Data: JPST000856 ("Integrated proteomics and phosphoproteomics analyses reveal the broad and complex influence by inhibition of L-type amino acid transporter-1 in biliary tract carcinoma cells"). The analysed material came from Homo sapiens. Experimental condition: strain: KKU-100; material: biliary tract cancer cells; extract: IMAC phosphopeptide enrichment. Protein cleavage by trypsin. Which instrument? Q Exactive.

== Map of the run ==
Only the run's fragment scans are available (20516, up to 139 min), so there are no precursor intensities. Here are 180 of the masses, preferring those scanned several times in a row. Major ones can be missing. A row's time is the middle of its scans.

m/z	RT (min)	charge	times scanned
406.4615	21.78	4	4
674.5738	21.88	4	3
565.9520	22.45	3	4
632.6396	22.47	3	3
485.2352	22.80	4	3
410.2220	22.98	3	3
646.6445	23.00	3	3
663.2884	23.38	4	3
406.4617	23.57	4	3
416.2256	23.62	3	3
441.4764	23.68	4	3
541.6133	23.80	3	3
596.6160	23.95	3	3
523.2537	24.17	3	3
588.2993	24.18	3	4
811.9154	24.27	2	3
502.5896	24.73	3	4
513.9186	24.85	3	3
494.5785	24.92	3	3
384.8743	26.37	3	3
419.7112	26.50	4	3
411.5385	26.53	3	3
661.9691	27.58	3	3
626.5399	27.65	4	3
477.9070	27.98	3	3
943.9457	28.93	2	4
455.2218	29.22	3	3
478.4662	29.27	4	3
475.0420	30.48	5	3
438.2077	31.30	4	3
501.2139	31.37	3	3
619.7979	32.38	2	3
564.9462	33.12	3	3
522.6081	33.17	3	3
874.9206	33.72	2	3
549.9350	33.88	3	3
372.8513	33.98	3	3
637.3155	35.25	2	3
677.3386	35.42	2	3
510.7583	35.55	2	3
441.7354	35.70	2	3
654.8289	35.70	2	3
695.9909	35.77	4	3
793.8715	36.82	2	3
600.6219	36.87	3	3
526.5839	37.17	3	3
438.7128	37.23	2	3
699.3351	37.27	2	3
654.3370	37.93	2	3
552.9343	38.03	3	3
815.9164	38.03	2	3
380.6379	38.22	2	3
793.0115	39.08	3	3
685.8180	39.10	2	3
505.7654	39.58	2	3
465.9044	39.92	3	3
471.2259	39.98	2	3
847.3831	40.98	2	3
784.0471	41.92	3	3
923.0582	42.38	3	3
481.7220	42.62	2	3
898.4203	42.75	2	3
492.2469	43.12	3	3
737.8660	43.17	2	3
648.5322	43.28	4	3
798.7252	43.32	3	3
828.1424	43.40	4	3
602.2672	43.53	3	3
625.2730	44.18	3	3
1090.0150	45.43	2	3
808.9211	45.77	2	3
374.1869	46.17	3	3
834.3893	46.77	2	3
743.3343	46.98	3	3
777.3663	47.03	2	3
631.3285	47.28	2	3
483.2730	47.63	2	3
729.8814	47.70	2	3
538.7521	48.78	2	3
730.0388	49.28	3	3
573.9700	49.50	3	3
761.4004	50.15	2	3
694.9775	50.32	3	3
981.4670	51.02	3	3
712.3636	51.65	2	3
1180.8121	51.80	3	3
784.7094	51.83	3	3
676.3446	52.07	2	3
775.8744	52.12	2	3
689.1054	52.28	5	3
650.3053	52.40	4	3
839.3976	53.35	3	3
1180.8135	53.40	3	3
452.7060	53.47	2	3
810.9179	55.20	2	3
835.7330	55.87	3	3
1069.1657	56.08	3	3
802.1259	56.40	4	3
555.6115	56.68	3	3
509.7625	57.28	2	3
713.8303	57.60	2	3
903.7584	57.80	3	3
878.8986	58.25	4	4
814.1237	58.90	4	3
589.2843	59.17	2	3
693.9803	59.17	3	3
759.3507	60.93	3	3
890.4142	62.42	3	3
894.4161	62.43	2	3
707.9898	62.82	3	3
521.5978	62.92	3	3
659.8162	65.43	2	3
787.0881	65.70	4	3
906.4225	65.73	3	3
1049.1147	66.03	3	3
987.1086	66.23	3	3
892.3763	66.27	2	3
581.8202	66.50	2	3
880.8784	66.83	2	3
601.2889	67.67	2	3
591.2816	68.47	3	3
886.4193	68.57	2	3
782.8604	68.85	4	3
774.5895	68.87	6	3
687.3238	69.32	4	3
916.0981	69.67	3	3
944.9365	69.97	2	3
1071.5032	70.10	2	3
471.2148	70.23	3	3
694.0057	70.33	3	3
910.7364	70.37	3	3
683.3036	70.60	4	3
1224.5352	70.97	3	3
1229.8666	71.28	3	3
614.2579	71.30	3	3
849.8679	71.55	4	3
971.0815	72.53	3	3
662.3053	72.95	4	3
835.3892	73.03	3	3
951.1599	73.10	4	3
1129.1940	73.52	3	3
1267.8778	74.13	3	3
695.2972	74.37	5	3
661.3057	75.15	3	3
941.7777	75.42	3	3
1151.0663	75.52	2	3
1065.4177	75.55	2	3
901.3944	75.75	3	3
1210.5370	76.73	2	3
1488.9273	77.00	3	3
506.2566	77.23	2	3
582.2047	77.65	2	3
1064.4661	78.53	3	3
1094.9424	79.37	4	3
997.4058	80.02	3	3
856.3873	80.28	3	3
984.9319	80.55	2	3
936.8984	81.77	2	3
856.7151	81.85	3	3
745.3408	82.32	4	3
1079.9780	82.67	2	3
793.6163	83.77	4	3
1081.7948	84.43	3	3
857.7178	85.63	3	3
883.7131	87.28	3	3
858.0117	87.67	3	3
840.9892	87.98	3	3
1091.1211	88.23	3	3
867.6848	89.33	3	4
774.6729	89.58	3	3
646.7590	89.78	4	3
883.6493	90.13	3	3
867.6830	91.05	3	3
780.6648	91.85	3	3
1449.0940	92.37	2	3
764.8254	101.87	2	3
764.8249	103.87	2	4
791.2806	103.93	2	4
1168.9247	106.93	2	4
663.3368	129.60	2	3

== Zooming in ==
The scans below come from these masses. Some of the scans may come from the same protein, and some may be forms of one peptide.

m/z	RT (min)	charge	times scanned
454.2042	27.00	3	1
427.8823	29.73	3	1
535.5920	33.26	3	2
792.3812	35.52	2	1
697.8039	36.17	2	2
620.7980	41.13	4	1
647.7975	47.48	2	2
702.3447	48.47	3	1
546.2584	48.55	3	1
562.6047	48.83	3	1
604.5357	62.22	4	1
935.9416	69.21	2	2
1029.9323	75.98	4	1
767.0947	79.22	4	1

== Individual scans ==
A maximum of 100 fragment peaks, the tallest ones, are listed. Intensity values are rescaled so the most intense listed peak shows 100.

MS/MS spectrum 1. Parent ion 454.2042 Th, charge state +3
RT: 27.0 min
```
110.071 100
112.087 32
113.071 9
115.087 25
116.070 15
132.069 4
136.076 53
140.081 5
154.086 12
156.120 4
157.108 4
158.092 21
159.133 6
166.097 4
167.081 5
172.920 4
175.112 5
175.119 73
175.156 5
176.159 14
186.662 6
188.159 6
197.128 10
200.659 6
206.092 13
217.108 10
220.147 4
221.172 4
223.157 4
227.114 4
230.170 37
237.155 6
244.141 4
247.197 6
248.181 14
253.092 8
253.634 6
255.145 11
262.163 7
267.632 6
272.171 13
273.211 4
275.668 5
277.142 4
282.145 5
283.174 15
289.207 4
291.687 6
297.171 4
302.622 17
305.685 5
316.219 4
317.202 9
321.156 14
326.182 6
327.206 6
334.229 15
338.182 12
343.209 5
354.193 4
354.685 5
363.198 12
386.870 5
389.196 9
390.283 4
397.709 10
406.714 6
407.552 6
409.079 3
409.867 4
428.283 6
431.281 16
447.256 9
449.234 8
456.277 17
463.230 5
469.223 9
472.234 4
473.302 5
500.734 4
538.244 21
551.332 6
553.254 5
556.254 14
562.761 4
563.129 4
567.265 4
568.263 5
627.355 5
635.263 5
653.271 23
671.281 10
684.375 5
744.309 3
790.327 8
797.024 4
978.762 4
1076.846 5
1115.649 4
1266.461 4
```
Annotated peaks: imm. H 110.071, imm. R-NH3 112.087, imm. Y 136.076, y1-H2O 157.108, y1-NH3 158.092, y1 175.119, tag ion 230.170, b2++ 237.155, internal-HD 253.092, a1 289.207, b3-NH3++ 297.171, b3++ 305.685, b1 317.202, y2-NH3 321.156, y2 338.182, b4-H2O++ 354.193, b4-NH3++ 354.685, b4++ 363.198, b5-H3PO4++ 397.709, b2-NH3 456.277, b6-H3PO4++ 463.230, y3 469.223, b2 473.302, y4-H3PO4 538.244, y5-H3PO4 653.271, y6-H3PO4 790.327
Candidates:
  [TMT6plex]-SRHDS[Phospho]MYR (0.99)

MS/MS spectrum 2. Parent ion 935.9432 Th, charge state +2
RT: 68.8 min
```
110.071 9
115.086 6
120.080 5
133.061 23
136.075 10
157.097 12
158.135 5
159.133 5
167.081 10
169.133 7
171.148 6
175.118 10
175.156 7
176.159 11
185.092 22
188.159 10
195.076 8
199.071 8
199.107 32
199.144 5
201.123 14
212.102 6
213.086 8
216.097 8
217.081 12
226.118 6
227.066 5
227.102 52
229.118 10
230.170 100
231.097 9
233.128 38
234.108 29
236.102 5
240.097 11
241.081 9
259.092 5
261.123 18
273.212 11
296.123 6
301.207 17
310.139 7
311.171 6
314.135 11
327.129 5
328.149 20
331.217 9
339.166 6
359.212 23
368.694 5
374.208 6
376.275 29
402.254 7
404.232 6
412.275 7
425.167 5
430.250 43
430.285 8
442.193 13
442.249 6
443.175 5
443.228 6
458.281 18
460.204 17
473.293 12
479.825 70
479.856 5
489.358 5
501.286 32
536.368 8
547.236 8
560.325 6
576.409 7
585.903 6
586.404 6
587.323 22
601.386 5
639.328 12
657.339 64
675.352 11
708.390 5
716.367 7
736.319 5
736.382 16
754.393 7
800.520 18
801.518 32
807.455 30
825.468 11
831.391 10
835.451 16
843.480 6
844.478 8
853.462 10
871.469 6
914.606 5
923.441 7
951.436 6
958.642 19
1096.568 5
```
Annotated peaks: y1 133.061, imm. Y 136.075, y2-H2O 216.097, y2-NH3 217.081, tag ion 230.170, y2 234.108, a1 273.212, internal-SPE-H2O 296.123, b1 301.207, internal-PET-H2O 310.139, internal-SPE 314.135, internal-PET 328.149, internal-PYL 374.208, a2 402.254, b2 430.250, y4-H2O 442.193, y4-NH3 443.175, y4 460.204, a3 473.293, b3 501.286, y5 547.236, b5-H3PO4 657.339, b6-H3PO4 754.393, b7-H3PO4 853.462, a7 923.441, b7 951.436
Candidates:
  [TMT6plex]-AEASS[Phospho]PVPYLSPETN (0.45)
  [TMT6plex]-AEASSPVPYLS[Phospho]PETN (0.30)
  [TMT6plex]-AEASSPVPY[Phospho]LSPETN (0.15)
  [TMT6plex]-AEAS[Phospho]SPVPYLSPETN (0.10)
The peaks do not settle the modification site.

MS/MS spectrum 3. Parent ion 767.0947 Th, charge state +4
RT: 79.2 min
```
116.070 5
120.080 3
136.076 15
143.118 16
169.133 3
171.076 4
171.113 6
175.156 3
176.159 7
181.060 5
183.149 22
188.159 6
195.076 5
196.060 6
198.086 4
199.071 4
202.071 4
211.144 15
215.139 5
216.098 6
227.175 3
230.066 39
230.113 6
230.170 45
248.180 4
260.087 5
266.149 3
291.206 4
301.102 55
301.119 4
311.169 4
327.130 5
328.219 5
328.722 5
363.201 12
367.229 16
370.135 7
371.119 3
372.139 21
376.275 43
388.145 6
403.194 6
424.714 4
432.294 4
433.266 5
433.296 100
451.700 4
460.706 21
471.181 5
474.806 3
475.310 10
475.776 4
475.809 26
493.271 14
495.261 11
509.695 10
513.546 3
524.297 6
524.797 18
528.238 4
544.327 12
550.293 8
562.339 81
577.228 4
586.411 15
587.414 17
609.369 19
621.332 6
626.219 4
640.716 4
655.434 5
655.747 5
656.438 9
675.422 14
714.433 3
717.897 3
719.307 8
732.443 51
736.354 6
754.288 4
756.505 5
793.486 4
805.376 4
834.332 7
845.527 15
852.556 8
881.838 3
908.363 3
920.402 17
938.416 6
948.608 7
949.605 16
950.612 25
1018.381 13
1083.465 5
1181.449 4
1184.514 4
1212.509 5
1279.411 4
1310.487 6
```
Annotated peaks: imm. Y 136.076, tag ion 230.170, internal-SGD 260.087, b5-H3PO4++ 311.169, b1 367.229, y1 376.275, internal-QSGD 388.145, y2 433.296, b3-H3PO4 493.271, b8-H3PO4++ 509.695, y3-H2O 544.327, b4-H3PO4 550.293, y3 562.339, b5-H3PO4 621.332, b10-H3PO4++ 655.747, y4 675.422, y5-H2O 714.433, b5 719.307, y5 732.443, b6-H3PO4 736.354, b6 834.332, y6 845.527, b8-H3PO4 1018.381, b9-H3PO4 1181.449, b9 1279.411, b10-H3PO4 1310.487
Candidates:
  [TMT6plex]-HGS[Phospho]GADS[Phospho]DYENTQSGDPLLGLEGK[TMT6plex] (0.95)

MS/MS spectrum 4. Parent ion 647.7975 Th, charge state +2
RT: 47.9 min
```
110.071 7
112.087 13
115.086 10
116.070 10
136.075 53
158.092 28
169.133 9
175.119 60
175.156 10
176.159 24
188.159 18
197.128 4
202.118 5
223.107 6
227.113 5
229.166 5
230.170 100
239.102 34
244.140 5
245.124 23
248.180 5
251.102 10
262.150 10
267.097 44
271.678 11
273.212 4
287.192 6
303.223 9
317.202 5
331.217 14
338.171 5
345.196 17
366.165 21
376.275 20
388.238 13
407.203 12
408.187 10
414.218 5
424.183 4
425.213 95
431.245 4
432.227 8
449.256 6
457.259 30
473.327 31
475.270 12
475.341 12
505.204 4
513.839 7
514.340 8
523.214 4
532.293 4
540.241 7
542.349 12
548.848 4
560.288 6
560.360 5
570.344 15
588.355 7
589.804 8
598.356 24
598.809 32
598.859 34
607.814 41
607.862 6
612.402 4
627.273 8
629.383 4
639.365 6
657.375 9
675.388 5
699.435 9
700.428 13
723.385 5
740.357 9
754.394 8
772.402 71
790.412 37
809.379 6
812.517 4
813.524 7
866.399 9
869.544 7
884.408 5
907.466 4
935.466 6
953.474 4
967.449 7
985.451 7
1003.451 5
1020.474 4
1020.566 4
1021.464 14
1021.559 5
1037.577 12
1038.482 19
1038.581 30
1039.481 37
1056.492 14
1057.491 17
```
Annotated peaks: imm. R-NH3 112.087, imm. Y 136.075, y1-NH3 158.092, y1 175.119, tag ion 230.170, y2-H2O 244.140, y2-NH3 245.124, y2 262.150, a1 303.223, b1 331.217, b2 388.238, y3-H2O 407.203, y3-NH3 408.187, y3 425.213, b3-H3PO4 457.259, y4-NH3 523.214, y4 540.241, b4-H3PO4 570.344, prec-H3PO4++ 598.809, y5 627.273, b5-H3PO4 657.375, y6 740.357, b6-H3PO4 772.402, y7-H3PO4 809.379, y8-H3PO4 866.399, b7-H3PO4 935.466
Candidates:
  [TMT6plex]-TGS[Phospho]LSDYSR (0.85)
  [TMT6plex]-TGSLS[Phospho]DYSR (0.10)
The peaks do not settle the modification site.

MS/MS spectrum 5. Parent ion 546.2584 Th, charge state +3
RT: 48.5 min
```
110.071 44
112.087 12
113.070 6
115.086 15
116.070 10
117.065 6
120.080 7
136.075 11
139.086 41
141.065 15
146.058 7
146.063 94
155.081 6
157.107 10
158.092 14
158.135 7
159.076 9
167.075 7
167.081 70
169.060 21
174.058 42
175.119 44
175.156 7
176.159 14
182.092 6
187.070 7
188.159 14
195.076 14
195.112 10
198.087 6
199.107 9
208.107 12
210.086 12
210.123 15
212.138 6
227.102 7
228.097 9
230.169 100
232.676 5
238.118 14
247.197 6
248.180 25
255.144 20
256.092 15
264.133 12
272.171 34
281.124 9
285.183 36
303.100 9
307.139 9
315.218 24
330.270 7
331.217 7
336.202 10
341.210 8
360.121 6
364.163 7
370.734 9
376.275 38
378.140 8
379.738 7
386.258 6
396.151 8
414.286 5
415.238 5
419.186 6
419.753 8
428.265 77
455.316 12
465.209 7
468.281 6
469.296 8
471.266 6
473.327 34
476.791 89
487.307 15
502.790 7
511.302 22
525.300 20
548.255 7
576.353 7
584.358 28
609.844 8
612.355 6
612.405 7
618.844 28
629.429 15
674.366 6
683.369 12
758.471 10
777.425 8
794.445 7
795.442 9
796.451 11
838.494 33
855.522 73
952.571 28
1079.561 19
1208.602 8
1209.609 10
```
Annotated peaks: imm. R-NH3 112.087, internal-SA-H2O 141.065, a1 146.063, y1-H2O 157.107, y1-NH3 158.092, internal-SA 159.076, internal-EG-H2O 169.060, b1 174.058, y1 175.119, internal-EG 187.070, internal-PP 195.112, internal-PE-CO 199.107, internal-PE 227.102, tag ion 230.169, y2-NH3 255.144, y2 272.171, b2 303.100, y3++ 315.218, b3 360.121, y4-H2O++ 370.734, y4++ 379.738, y5-NH3++ 419.753, y5++ 428.265, internal-K[TMT6plex]P 455.316, y6-NH3++ 468.281, internal-EK[TMT6plex]-H2O 469.296, y6++ 476.791, internal-EK[TMT6plex] 487.307, y7-H3PO4++ 511.302, internal-PEK[TMT6plex] 584.358, y3-NH3 612.405, y10-H3PO4++ 618.844, y3 629.429, y11-H3PO4++ 683.369, y4 758.471, y5-NH3 838.494, y5 855.522, y6 952.571
Candidates:
  [Acetyl]-MEGSAS[Phospho]PPEK[TMT6plex]PR (0.95)

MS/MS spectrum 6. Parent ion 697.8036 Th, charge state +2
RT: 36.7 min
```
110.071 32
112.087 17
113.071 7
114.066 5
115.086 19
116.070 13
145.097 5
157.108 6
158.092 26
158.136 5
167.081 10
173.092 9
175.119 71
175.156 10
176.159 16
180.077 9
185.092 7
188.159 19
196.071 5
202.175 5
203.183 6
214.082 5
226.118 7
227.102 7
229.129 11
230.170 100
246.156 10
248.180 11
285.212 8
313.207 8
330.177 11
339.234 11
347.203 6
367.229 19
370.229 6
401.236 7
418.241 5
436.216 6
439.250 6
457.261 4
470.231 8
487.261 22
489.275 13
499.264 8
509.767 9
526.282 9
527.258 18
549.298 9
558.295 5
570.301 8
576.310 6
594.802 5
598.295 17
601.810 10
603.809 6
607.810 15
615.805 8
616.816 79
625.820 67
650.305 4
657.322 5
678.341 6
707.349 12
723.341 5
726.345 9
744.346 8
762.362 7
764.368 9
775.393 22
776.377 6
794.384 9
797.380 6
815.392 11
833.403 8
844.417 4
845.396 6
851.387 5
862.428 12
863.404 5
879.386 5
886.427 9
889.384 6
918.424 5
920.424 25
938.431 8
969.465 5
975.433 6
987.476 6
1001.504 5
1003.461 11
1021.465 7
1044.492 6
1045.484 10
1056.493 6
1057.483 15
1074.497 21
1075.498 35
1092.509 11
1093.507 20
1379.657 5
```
Annotated peaks: imm. R-NH3 112.087, y1-H2O 157.108, y1-NH3 158.092, y1 175.119, y2-NH3 229.129, tag ion 230.170, y2 246.156, y3-NH3 330.177, y3 347.203, b2-CH4SO 370.229, y4 418.241, y5 489.275, y6-H2O 558.295, y6 576.310, y7 707.349, y8-H2O 776.377, y8 794.384, y9-H3PO4 863.404, b7-H3PO4 879.386, y10-H3PO4 920.424
Candidates:
  [TMT6plex]-M[Oxidation]GS[Phospho]SMSAATAR (0.65)
  [TMT6plex]-M[Oxidation]GSS[Phospho]MSAATAR (0.30)
The peaks do not settle the modification site.

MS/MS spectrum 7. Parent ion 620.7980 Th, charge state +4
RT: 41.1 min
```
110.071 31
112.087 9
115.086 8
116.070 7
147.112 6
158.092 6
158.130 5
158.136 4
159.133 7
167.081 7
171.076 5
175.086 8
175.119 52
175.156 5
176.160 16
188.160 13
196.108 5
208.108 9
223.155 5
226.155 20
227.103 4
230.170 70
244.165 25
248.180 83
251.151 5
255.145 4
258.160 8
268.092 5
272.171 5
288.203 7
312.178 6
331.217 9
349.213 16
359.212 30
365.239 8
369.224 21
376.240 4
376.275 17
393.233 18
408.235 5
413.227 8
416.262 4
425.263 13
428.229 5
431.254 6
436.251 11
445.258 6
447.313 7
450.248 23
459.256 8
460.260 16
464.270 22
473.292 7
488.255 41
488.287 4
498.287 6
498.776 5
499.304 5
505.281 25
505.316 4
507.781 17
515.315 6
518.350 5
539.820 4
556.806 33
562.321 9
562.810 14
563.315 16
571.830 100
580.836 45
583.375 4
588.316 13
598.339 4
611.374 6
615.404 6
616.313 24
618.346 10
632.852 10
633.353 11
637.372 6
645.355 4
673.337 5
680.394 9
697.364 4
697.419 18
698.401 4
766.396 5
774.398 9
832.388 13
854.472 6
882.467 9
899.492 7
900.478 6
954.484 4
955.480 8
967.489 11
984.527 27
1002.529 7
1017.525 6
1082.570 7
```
Annotated peaks: no ion series assigned
Candidates: no confident match

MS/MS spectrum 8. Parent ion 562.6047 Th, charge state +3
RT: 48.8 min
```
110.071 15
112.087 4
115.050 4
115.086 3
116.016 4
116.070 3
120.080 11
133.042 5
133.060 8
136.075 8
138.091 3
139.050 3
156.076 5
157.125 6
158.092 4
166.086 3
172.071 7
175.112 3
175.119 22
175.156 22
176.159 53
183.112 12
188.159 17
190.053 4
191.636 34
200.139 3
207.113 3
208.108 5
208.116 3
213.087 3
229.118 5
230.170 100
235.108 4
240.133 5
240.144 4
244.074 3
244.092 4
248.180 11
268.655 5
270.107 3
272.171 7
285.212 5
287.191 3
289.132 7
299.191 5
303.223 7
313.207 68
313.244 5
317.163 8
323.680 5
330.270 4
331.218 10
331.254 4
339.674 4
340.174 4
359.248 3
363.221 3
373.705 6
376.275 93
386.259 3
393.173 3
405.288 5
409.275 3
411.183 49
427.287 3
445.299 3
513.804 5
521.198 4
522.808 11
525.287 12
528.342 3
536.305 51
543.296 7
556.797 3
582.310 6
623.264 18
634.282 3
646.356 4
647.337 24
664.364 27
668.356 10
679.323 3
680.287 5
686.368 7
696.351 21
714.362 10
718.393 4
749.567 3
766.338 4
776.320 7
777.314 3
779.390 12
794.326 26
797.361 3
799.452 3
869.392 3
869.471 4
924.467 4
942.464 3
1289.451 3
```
Annotated peaks: imm. C(cam) 133.042, tag ion 230.170, y2++ 268.655, internal-PDG 270.107, y1-NH3 359.248, y1 376.275, b1 411.183, b3-H3PO4 525.287, y2 536.305, b4-H3PO4 582.310, b3 623.264, y3-H2O 646.356, y3-NH3 647.337, y3 664.364, b4 680.287, b5-H3PO4 696.351, b5-H2O 776.320, y4 779.390, b5 794.326, b7-H3PO4 924.467
Candidates:
  [TMT6plex]-T[Phospho]PDGNLDQC[Carbamidomethyl]K[TMT6plex] (0.99)

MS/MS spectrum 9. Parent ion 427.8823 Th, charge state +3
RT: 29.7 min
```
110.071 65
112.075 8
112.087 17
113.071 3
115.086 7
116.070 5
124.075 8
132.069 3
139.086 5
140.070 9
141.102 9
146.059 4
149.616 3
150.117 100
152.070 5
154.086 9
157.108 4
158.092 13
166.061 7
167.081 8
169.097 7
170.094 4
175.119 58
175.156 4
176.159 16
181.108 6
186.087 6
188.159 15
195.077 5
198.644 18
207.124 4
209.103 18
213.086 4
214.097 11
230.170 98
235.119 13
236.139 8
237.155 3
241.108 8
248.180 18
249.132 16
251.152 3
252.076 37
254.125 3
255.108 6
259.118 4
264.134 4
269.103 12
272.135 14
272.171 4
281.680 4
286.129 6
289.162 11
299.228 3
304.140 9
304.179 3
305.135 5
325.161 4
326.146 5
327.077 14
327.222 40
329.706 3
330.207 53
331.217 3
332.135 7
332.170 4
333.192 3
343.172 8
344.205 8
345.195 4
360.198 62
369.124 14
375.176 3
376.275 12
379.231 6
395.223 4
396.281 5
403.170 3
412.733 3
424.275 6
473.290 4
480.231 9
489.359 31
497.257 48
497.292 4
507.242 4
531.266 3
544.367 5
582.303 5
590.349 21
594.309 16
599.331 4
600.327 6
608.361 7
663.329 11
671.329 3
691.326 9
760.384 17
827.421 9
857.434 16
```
Annotated peaks: no ion series assigned
Candidates: no peptide assigned

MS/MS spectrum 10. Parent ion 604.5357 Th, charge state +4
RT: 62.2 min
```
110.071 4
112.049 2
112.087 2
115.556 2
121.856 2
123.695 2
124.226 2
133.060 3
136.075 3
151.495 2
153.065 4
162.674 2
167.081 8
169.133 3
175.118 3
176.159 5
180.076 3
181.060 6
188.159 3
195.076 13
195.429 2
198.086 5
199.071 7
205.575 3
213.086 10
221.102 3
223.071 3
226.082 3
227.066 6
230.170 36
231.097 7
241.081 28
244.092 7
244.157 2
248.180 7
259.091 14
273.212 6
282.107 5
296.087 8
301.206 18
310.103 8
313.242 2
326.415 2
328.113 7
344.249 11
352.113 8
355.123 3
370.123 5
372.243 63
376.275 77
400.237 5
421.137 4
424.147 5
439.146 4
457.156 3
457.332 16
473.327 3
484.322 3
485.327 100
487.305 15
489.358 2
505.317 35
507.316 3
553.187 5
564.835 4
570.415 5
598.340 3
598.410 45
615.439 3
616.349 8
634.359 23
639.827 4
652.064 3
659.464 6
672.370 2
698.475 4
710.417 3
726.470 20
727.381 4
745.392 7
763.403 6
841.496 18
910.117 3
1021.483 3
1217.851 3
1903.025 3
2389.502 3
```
Annotated peaks: tag ion 230.170, internal-EE-CO 231.097, internal-EE-H2O 241.081, internal-QD 244.092, y2-H2O++ 244.157, internal-EE 259.091, a1 273.212, b1 301.206, a2 344.249, b2 372.243, y1 376.275, a3 457.332, b3 485.327, y2-H2O 487.305, y2 505.317, a4 570.415, b4 598.410, y3-H2O 616.349, y3 634.359, a5 698.475, b5 726.470, y4-H2O 745.392, y4 763.403, b6 841.496, y6 1021.483
Candidates:
  [TMT6plex]-AALIQDQS[Phospho]EEEEEEEK[TMT6plex] (0.99)

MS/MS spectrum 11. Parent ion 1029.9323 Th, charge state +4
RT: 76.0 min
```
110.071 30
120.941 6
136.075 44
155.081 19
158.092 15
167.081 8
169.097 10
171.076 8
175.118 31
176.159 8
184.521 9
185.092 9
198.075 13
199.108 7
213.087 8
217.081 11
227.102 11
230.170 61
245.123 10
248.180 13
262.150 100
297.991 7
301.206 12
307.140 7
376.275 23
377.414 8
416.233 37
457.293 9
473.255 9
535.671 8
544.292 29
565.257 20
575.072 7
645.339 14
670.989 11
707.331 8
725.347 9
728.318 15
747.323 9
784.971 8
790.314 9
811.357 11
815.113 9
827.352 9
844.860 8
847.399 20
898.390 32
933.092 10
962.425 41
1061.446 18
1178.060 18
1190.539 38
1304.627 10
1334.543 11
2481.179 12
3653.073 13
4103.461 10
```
Annotated peaks: imm. H 110.071, imm. Y 136.075, internal-PG 155.081, y1-NH3 158.092, internal-AP 169.097, y1 175.118, internal-SE 217.081, tag ion 230.170, y2-NH3 245.123, y2 262.150, b1 301.206, b2 416.233, b3 473.255, b4 544.292, y5 565.257, b5 645.339, y6 728.318, y7-CH4SO 811.357, b7 847.399, b8 962.425, b10 1190.539
Candidates:
  [TMT6plex]-ADGATSDDLDLHDDRLSYLSAPGSEY[Phospho]S[Phospho]M[Oxidation]YSTDSR selected as M+1 (0.10)
  [TMT6plex]-ADGATSDDLDLHDDRLSYLS[Phospho]APGSEYS[Phospho]M[Oxidation]YSTDSR selected as M+1 (0.10)
  [TMT6plex]-ADGATSDDLDLHDDRLS[Phospho]YLSAPGSEYS[Phospho]M[Oxidation]YSTDSR selected as M+1 (0.10)
  [TMT6plex]-ADGATSDDLDLHDDRLSYLSAPGS[Phospho]EYS[Phospho]M[Oxidation]YSTDSR selected as M+1 (0.10)
The peaks do not settle the modification site.

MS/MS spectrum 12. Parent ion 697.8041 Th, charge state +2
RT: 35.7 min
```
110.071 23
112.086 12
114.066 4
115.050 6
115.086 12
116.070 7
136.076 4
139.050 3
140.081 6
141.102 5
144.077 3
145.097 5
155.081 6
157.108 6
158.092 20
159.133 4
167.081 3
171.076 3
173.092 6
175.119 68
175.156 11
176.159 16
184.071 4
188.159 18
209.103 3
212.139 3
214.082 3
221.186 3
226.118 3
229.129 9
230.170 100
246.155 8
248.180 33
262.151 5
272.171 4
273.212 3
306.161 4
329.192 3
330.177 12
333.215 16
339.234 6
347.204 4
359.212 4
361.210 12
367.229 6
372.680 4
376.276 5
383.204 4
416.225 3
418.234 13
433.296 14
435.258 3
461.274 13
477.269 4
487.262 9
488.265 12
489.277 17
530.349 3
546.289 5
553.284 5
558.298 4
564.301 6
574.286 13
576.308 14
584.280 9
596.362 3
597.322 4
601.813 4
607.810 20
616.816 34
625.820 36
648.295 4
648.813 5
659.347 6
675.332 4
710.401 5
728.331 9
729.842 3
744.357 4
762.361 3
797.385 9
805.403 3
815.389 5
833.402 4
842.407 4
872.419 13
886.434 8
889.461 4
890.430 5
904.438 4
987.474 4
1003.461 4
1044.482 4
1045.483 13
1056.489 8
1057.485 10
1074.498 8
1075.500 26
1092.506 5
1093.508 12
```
Annotated peaks: imm. R-NH3 112.086, y1-H2O 157.108, y1-NH3 158.092, y1 175.119, y2-NH3 229.129, tag ion 230.170, y2 246.155, y3-H2O 329.192, y3-NH3 330.177, a1 333.215, y3 347.204, b1 361.210, b2 418.234, y5 489.277, y6-H2O 558.298, b4-H3PO4 574.286, y6 576.308, prec-H3PO4++ 648.813, y7-CH4SO 659.347
Candidates:
  [TMT6plex]-MGS[Phospho]SM[Oxidation]SAATAR (0.75)
  [TMT6plex]-MGSS[Phospho]M[Oxidation]SAATAR (0.20)
The peaks do not settle the modification site.

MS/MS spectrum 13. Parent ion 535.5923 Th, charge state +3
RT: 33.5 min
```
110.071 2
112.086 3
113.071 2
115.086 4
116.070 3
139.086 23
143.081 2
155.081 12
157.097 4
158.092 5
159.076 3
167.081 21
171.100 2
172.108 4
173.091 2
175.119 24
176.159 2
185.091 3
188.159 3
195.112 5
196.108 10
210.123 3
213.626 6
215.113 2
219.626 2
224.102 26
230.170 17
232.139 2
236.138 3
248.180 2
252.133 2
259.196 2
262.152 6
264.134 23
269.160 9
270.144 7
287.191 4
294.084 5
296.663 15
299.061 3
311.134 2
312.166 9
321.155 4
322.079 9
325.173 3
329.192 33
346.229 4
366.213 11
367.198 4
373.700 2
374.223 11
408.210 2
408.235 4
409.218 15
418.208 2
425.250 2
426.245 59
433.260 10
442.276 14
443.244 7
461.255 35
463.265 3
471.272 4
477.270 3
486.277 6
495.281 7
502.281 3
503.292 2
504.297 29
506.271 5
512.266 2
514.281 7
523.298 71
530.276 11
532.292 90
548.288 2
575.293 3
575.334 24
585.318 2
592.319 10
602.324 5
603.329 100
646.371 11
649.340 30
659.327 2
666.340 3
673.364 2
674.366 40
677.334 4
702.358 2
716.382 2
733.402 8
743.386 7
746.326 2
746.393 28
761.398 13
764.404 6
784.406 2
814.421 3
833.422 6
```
Annotated peaks: imm. R-NH3 112.086, internal-AA-CO 115.086, internal-AA 143.081, internal-PG 155.081, internal-SP-CO 157.097, y1-NH3 158.092, internal-SA 159.076, internal-SP-H2O 167.081, y1 175.119, internal-SP 185.091, internal-PP 195.112, y4++ 213.626, y2-NH3 215.113, tag ion 230.170, y2 232.139, internal-PPG 252.133, a1 259.196, y5++ 262.152, b1 287.191, y6-H3PO4++ 296.663, y3-NH3 312.166, internal-PGS[Phospho] 322.079, y7-H3PO4++ 325.173, y3 329.192, a2 346.229, y8-H3PO4++ 373.700, b2 374.223, y4-H2O 408.235, y4-NH3 409.218, y4 426.245, a3 433.260, b3-H2O 443.244, b3 461.255, a4 504.297, y5-NH3 506.271, b4-H2O 514.281, y5 523.298, b4 532.292, a5 575.334, b5-H2O 585.318, y6-H3PO4 592.319, b5 603.329, a6 646.371, y7-H3PO4 649.340, b6 674.366, a7 733.402, b7-H2O 743.386, y8-H3PO4 746.393, b7 761.398, y9-H3PO4 833.422
Candidates:
  [TMT6plex]-GSSAAASPGS[Phospho]PPPGR (0.99)

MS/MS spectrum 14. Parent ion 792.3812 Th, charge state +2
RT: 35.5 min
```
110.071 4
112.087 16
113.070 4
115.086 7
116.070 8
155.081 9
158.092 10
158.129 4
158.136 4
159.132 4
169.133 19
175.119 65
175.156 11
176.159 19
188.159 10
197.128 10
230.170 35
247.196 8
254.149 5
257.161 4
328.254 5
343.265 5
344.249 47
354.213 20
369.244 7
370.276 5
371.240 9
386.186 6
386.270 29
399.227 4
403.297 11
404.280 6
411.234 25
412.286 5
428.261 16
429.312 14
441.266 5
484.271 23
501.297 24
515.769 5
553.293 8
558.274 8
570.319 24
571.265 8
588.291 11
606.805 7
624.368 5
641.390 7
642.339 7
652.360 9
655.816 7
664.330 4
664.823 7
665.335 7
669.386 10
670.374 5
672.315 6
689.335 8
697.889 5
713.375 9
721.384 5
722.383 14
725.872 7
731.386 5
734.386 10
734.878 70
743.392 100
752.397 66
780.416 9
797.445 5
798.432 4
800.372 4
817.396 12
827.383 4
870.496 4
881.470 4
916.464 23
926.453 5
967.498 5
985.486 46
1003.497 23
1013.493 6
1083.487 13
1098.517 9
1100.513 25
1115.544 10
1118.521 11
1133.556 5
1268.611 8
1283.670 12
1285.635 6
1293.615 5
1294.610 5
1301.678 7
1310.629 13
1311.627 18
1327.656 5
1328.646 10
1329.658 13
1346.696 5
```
Annotated peaks: imm. R-NH3 112.087, internal-GP 155.081, y1-NH3 158.092, internal-PV-CO 169.133, y1 175.119, internal-PV 197.128, tag ion 230.170, internal-GPV 254.149, y2-NH3 257.161, y3-NH3 354.213, y3 371.240, b1 386.270, b5-H3PO4++ 399.227, y4-NH3 411.234, y4 428.261, b2-NH3 484.271, b2 501.297, b8-H3PO4++ 558.274, b3-H3PO4 570.319, y5-NH3 571.265, y5 588.291, b9-H3PO4++ 606.805, b4-H3PO4 669.386, y6-NH3 672.315, y6 689.335, prec-H3PO4++ 743.392, b5-H3PO4 797.445, y7-NH3 800.372, y7 817.396, y8 916.464, y9-H3PO4 985.486, y10-H3PO4 1100.513, b8-H3PO4 1115.544
Candidates:
  [TMT6plex]-RDS[Phospho]VQTC[Carbamidomethyl]GPVR (0.99)

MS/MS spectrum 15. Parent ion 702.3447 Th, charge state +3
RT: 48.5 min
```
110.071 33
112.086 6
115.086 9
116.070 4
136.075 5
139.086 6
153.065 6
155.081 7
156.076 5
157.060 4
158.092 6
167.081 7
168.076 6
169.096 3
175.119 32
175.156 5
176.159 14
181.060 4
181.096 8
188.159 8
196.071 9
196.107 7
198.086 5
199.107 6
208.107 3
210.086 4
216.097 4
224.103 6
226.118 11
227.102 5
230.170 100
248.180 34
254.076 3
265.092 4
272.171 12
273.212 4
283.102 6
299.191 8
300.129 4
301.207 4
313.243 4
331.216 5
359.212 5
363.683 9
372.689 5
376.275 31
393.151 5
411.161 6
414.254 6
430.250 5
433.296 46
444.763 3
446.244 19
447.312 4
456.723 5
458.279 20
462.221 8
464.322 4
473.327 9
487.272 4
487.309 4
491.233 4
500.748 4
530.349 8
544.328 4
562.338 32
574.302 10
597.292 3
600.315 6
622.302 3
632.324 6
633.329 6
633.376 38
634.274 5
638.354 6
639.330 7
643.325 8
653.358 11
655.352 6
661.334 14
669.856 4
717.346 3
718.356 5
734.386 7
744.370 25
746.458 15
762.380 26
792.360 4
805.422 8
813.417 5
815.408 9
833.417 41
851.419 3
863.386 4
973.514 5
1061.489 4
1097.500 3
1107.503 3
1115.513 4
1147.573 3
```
Annotated peaks: tag ion 230.170, a1 273.212, b1 301.207, y1 376.275, b2 430.250, y2 433.296, b3 487.272, y3-H2O 544.328, y3 562.338, b4 574.302, y4 633.376, b5-H2O 643.325, b5 661.334, a6 734.386, b6-H2O 744.370, y5 746.458, b6 762.380, a7 805.422, b7-H2O 815.408, b7 833.417
Candidates:
  [TMT6plex]-AEGSSTASS[Phospho]GSQLAEGK[TMT6plex] (0.50)
  [TMT6plex]-AEGSSTASSGS[Phospho]QLAEGK[TMT6plex] (0.30)
  [TMT6plex]-AEGSSTAS[Phospho]SGSQLAEGK[TMT6plex] (0.15)
The peaks do not settle the modification site.

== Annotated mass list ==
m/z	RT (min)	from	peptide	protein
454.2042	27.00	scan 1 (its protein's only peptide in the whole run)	[TMT6plex]-SRHDS[Phospho]MYR	DCUN1D4 (rests on one peptide)
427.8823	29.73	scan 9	unknown	-
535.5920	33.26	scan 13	[TMT6plex]-GSSAAASPGS[Phospho]PPPGR	STK32C
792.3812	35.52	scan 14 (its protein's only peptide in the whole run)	[TMT6plex]-RDS[Phospho]VQTC[Carbamidomethyl]GPVR	TNFRSF19 (rests on one peptide)
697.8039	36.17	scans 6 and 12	[TMT6plex]-MGS[Phospho]SM[Oxidation]SAATAR (site uncertain)	STK32C
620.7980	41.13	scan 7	unknown	-
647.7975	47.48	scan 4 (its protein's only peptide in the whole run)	[TMT6plex]-TGS[Phospho]LSDYSR (site uncertain)	KLF13 (rests on one peptide)
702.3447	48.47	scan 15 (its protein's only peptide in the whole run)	[TMT6plex]-AEGSSTASS[Phospho]GSQLAEGK[TMT6plex] (site uncertain)	FAM120A (rests on one peptide)
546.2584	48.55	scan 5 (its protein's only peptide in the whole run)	[Acetyl]-MEGSAS[Phospho]PPEK[TMT6plex]PR	SLC46A1 (rests on one peptide)
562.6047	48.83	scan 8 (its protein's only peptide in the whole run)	[TMT6plex]-T[Phospho]PDGNLDQC[Carbamidomethyl]K[TMT6plex]	SLC7A1 (rests on one peptide)
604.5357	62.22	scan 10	[TMT6plex]-AALIQDQS[Phospho]EEEEEEEK[TMT6plex]	ABCF1
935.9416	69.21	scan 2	[TMT6plex]-AEASS[Phospho]PVPYLSPETN (site uncertain)	TJP1
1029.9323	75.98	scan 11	[TMT6plex]-ADGATSDDLDLHDDRLSYLSAPGSEY[Phospho]S[Phospho]M[Oxidation]YSTDSR selected as M+1 (only a guess)	TJP1, if the peptide is right
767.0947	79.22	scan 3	[TMT6plex]-HGS[Phospho]GADS[Phospho]DYENTQSGDPLLGLEGK[TMT6plex]	GIT1

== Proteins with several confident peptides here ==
- Scans 6, 12 and 13: 2 peptides of Serine/threonine-protein kinase 32C (STK32C, Q86UX6). These scans cover residues 9-23 and 68-78 of its 486 residues.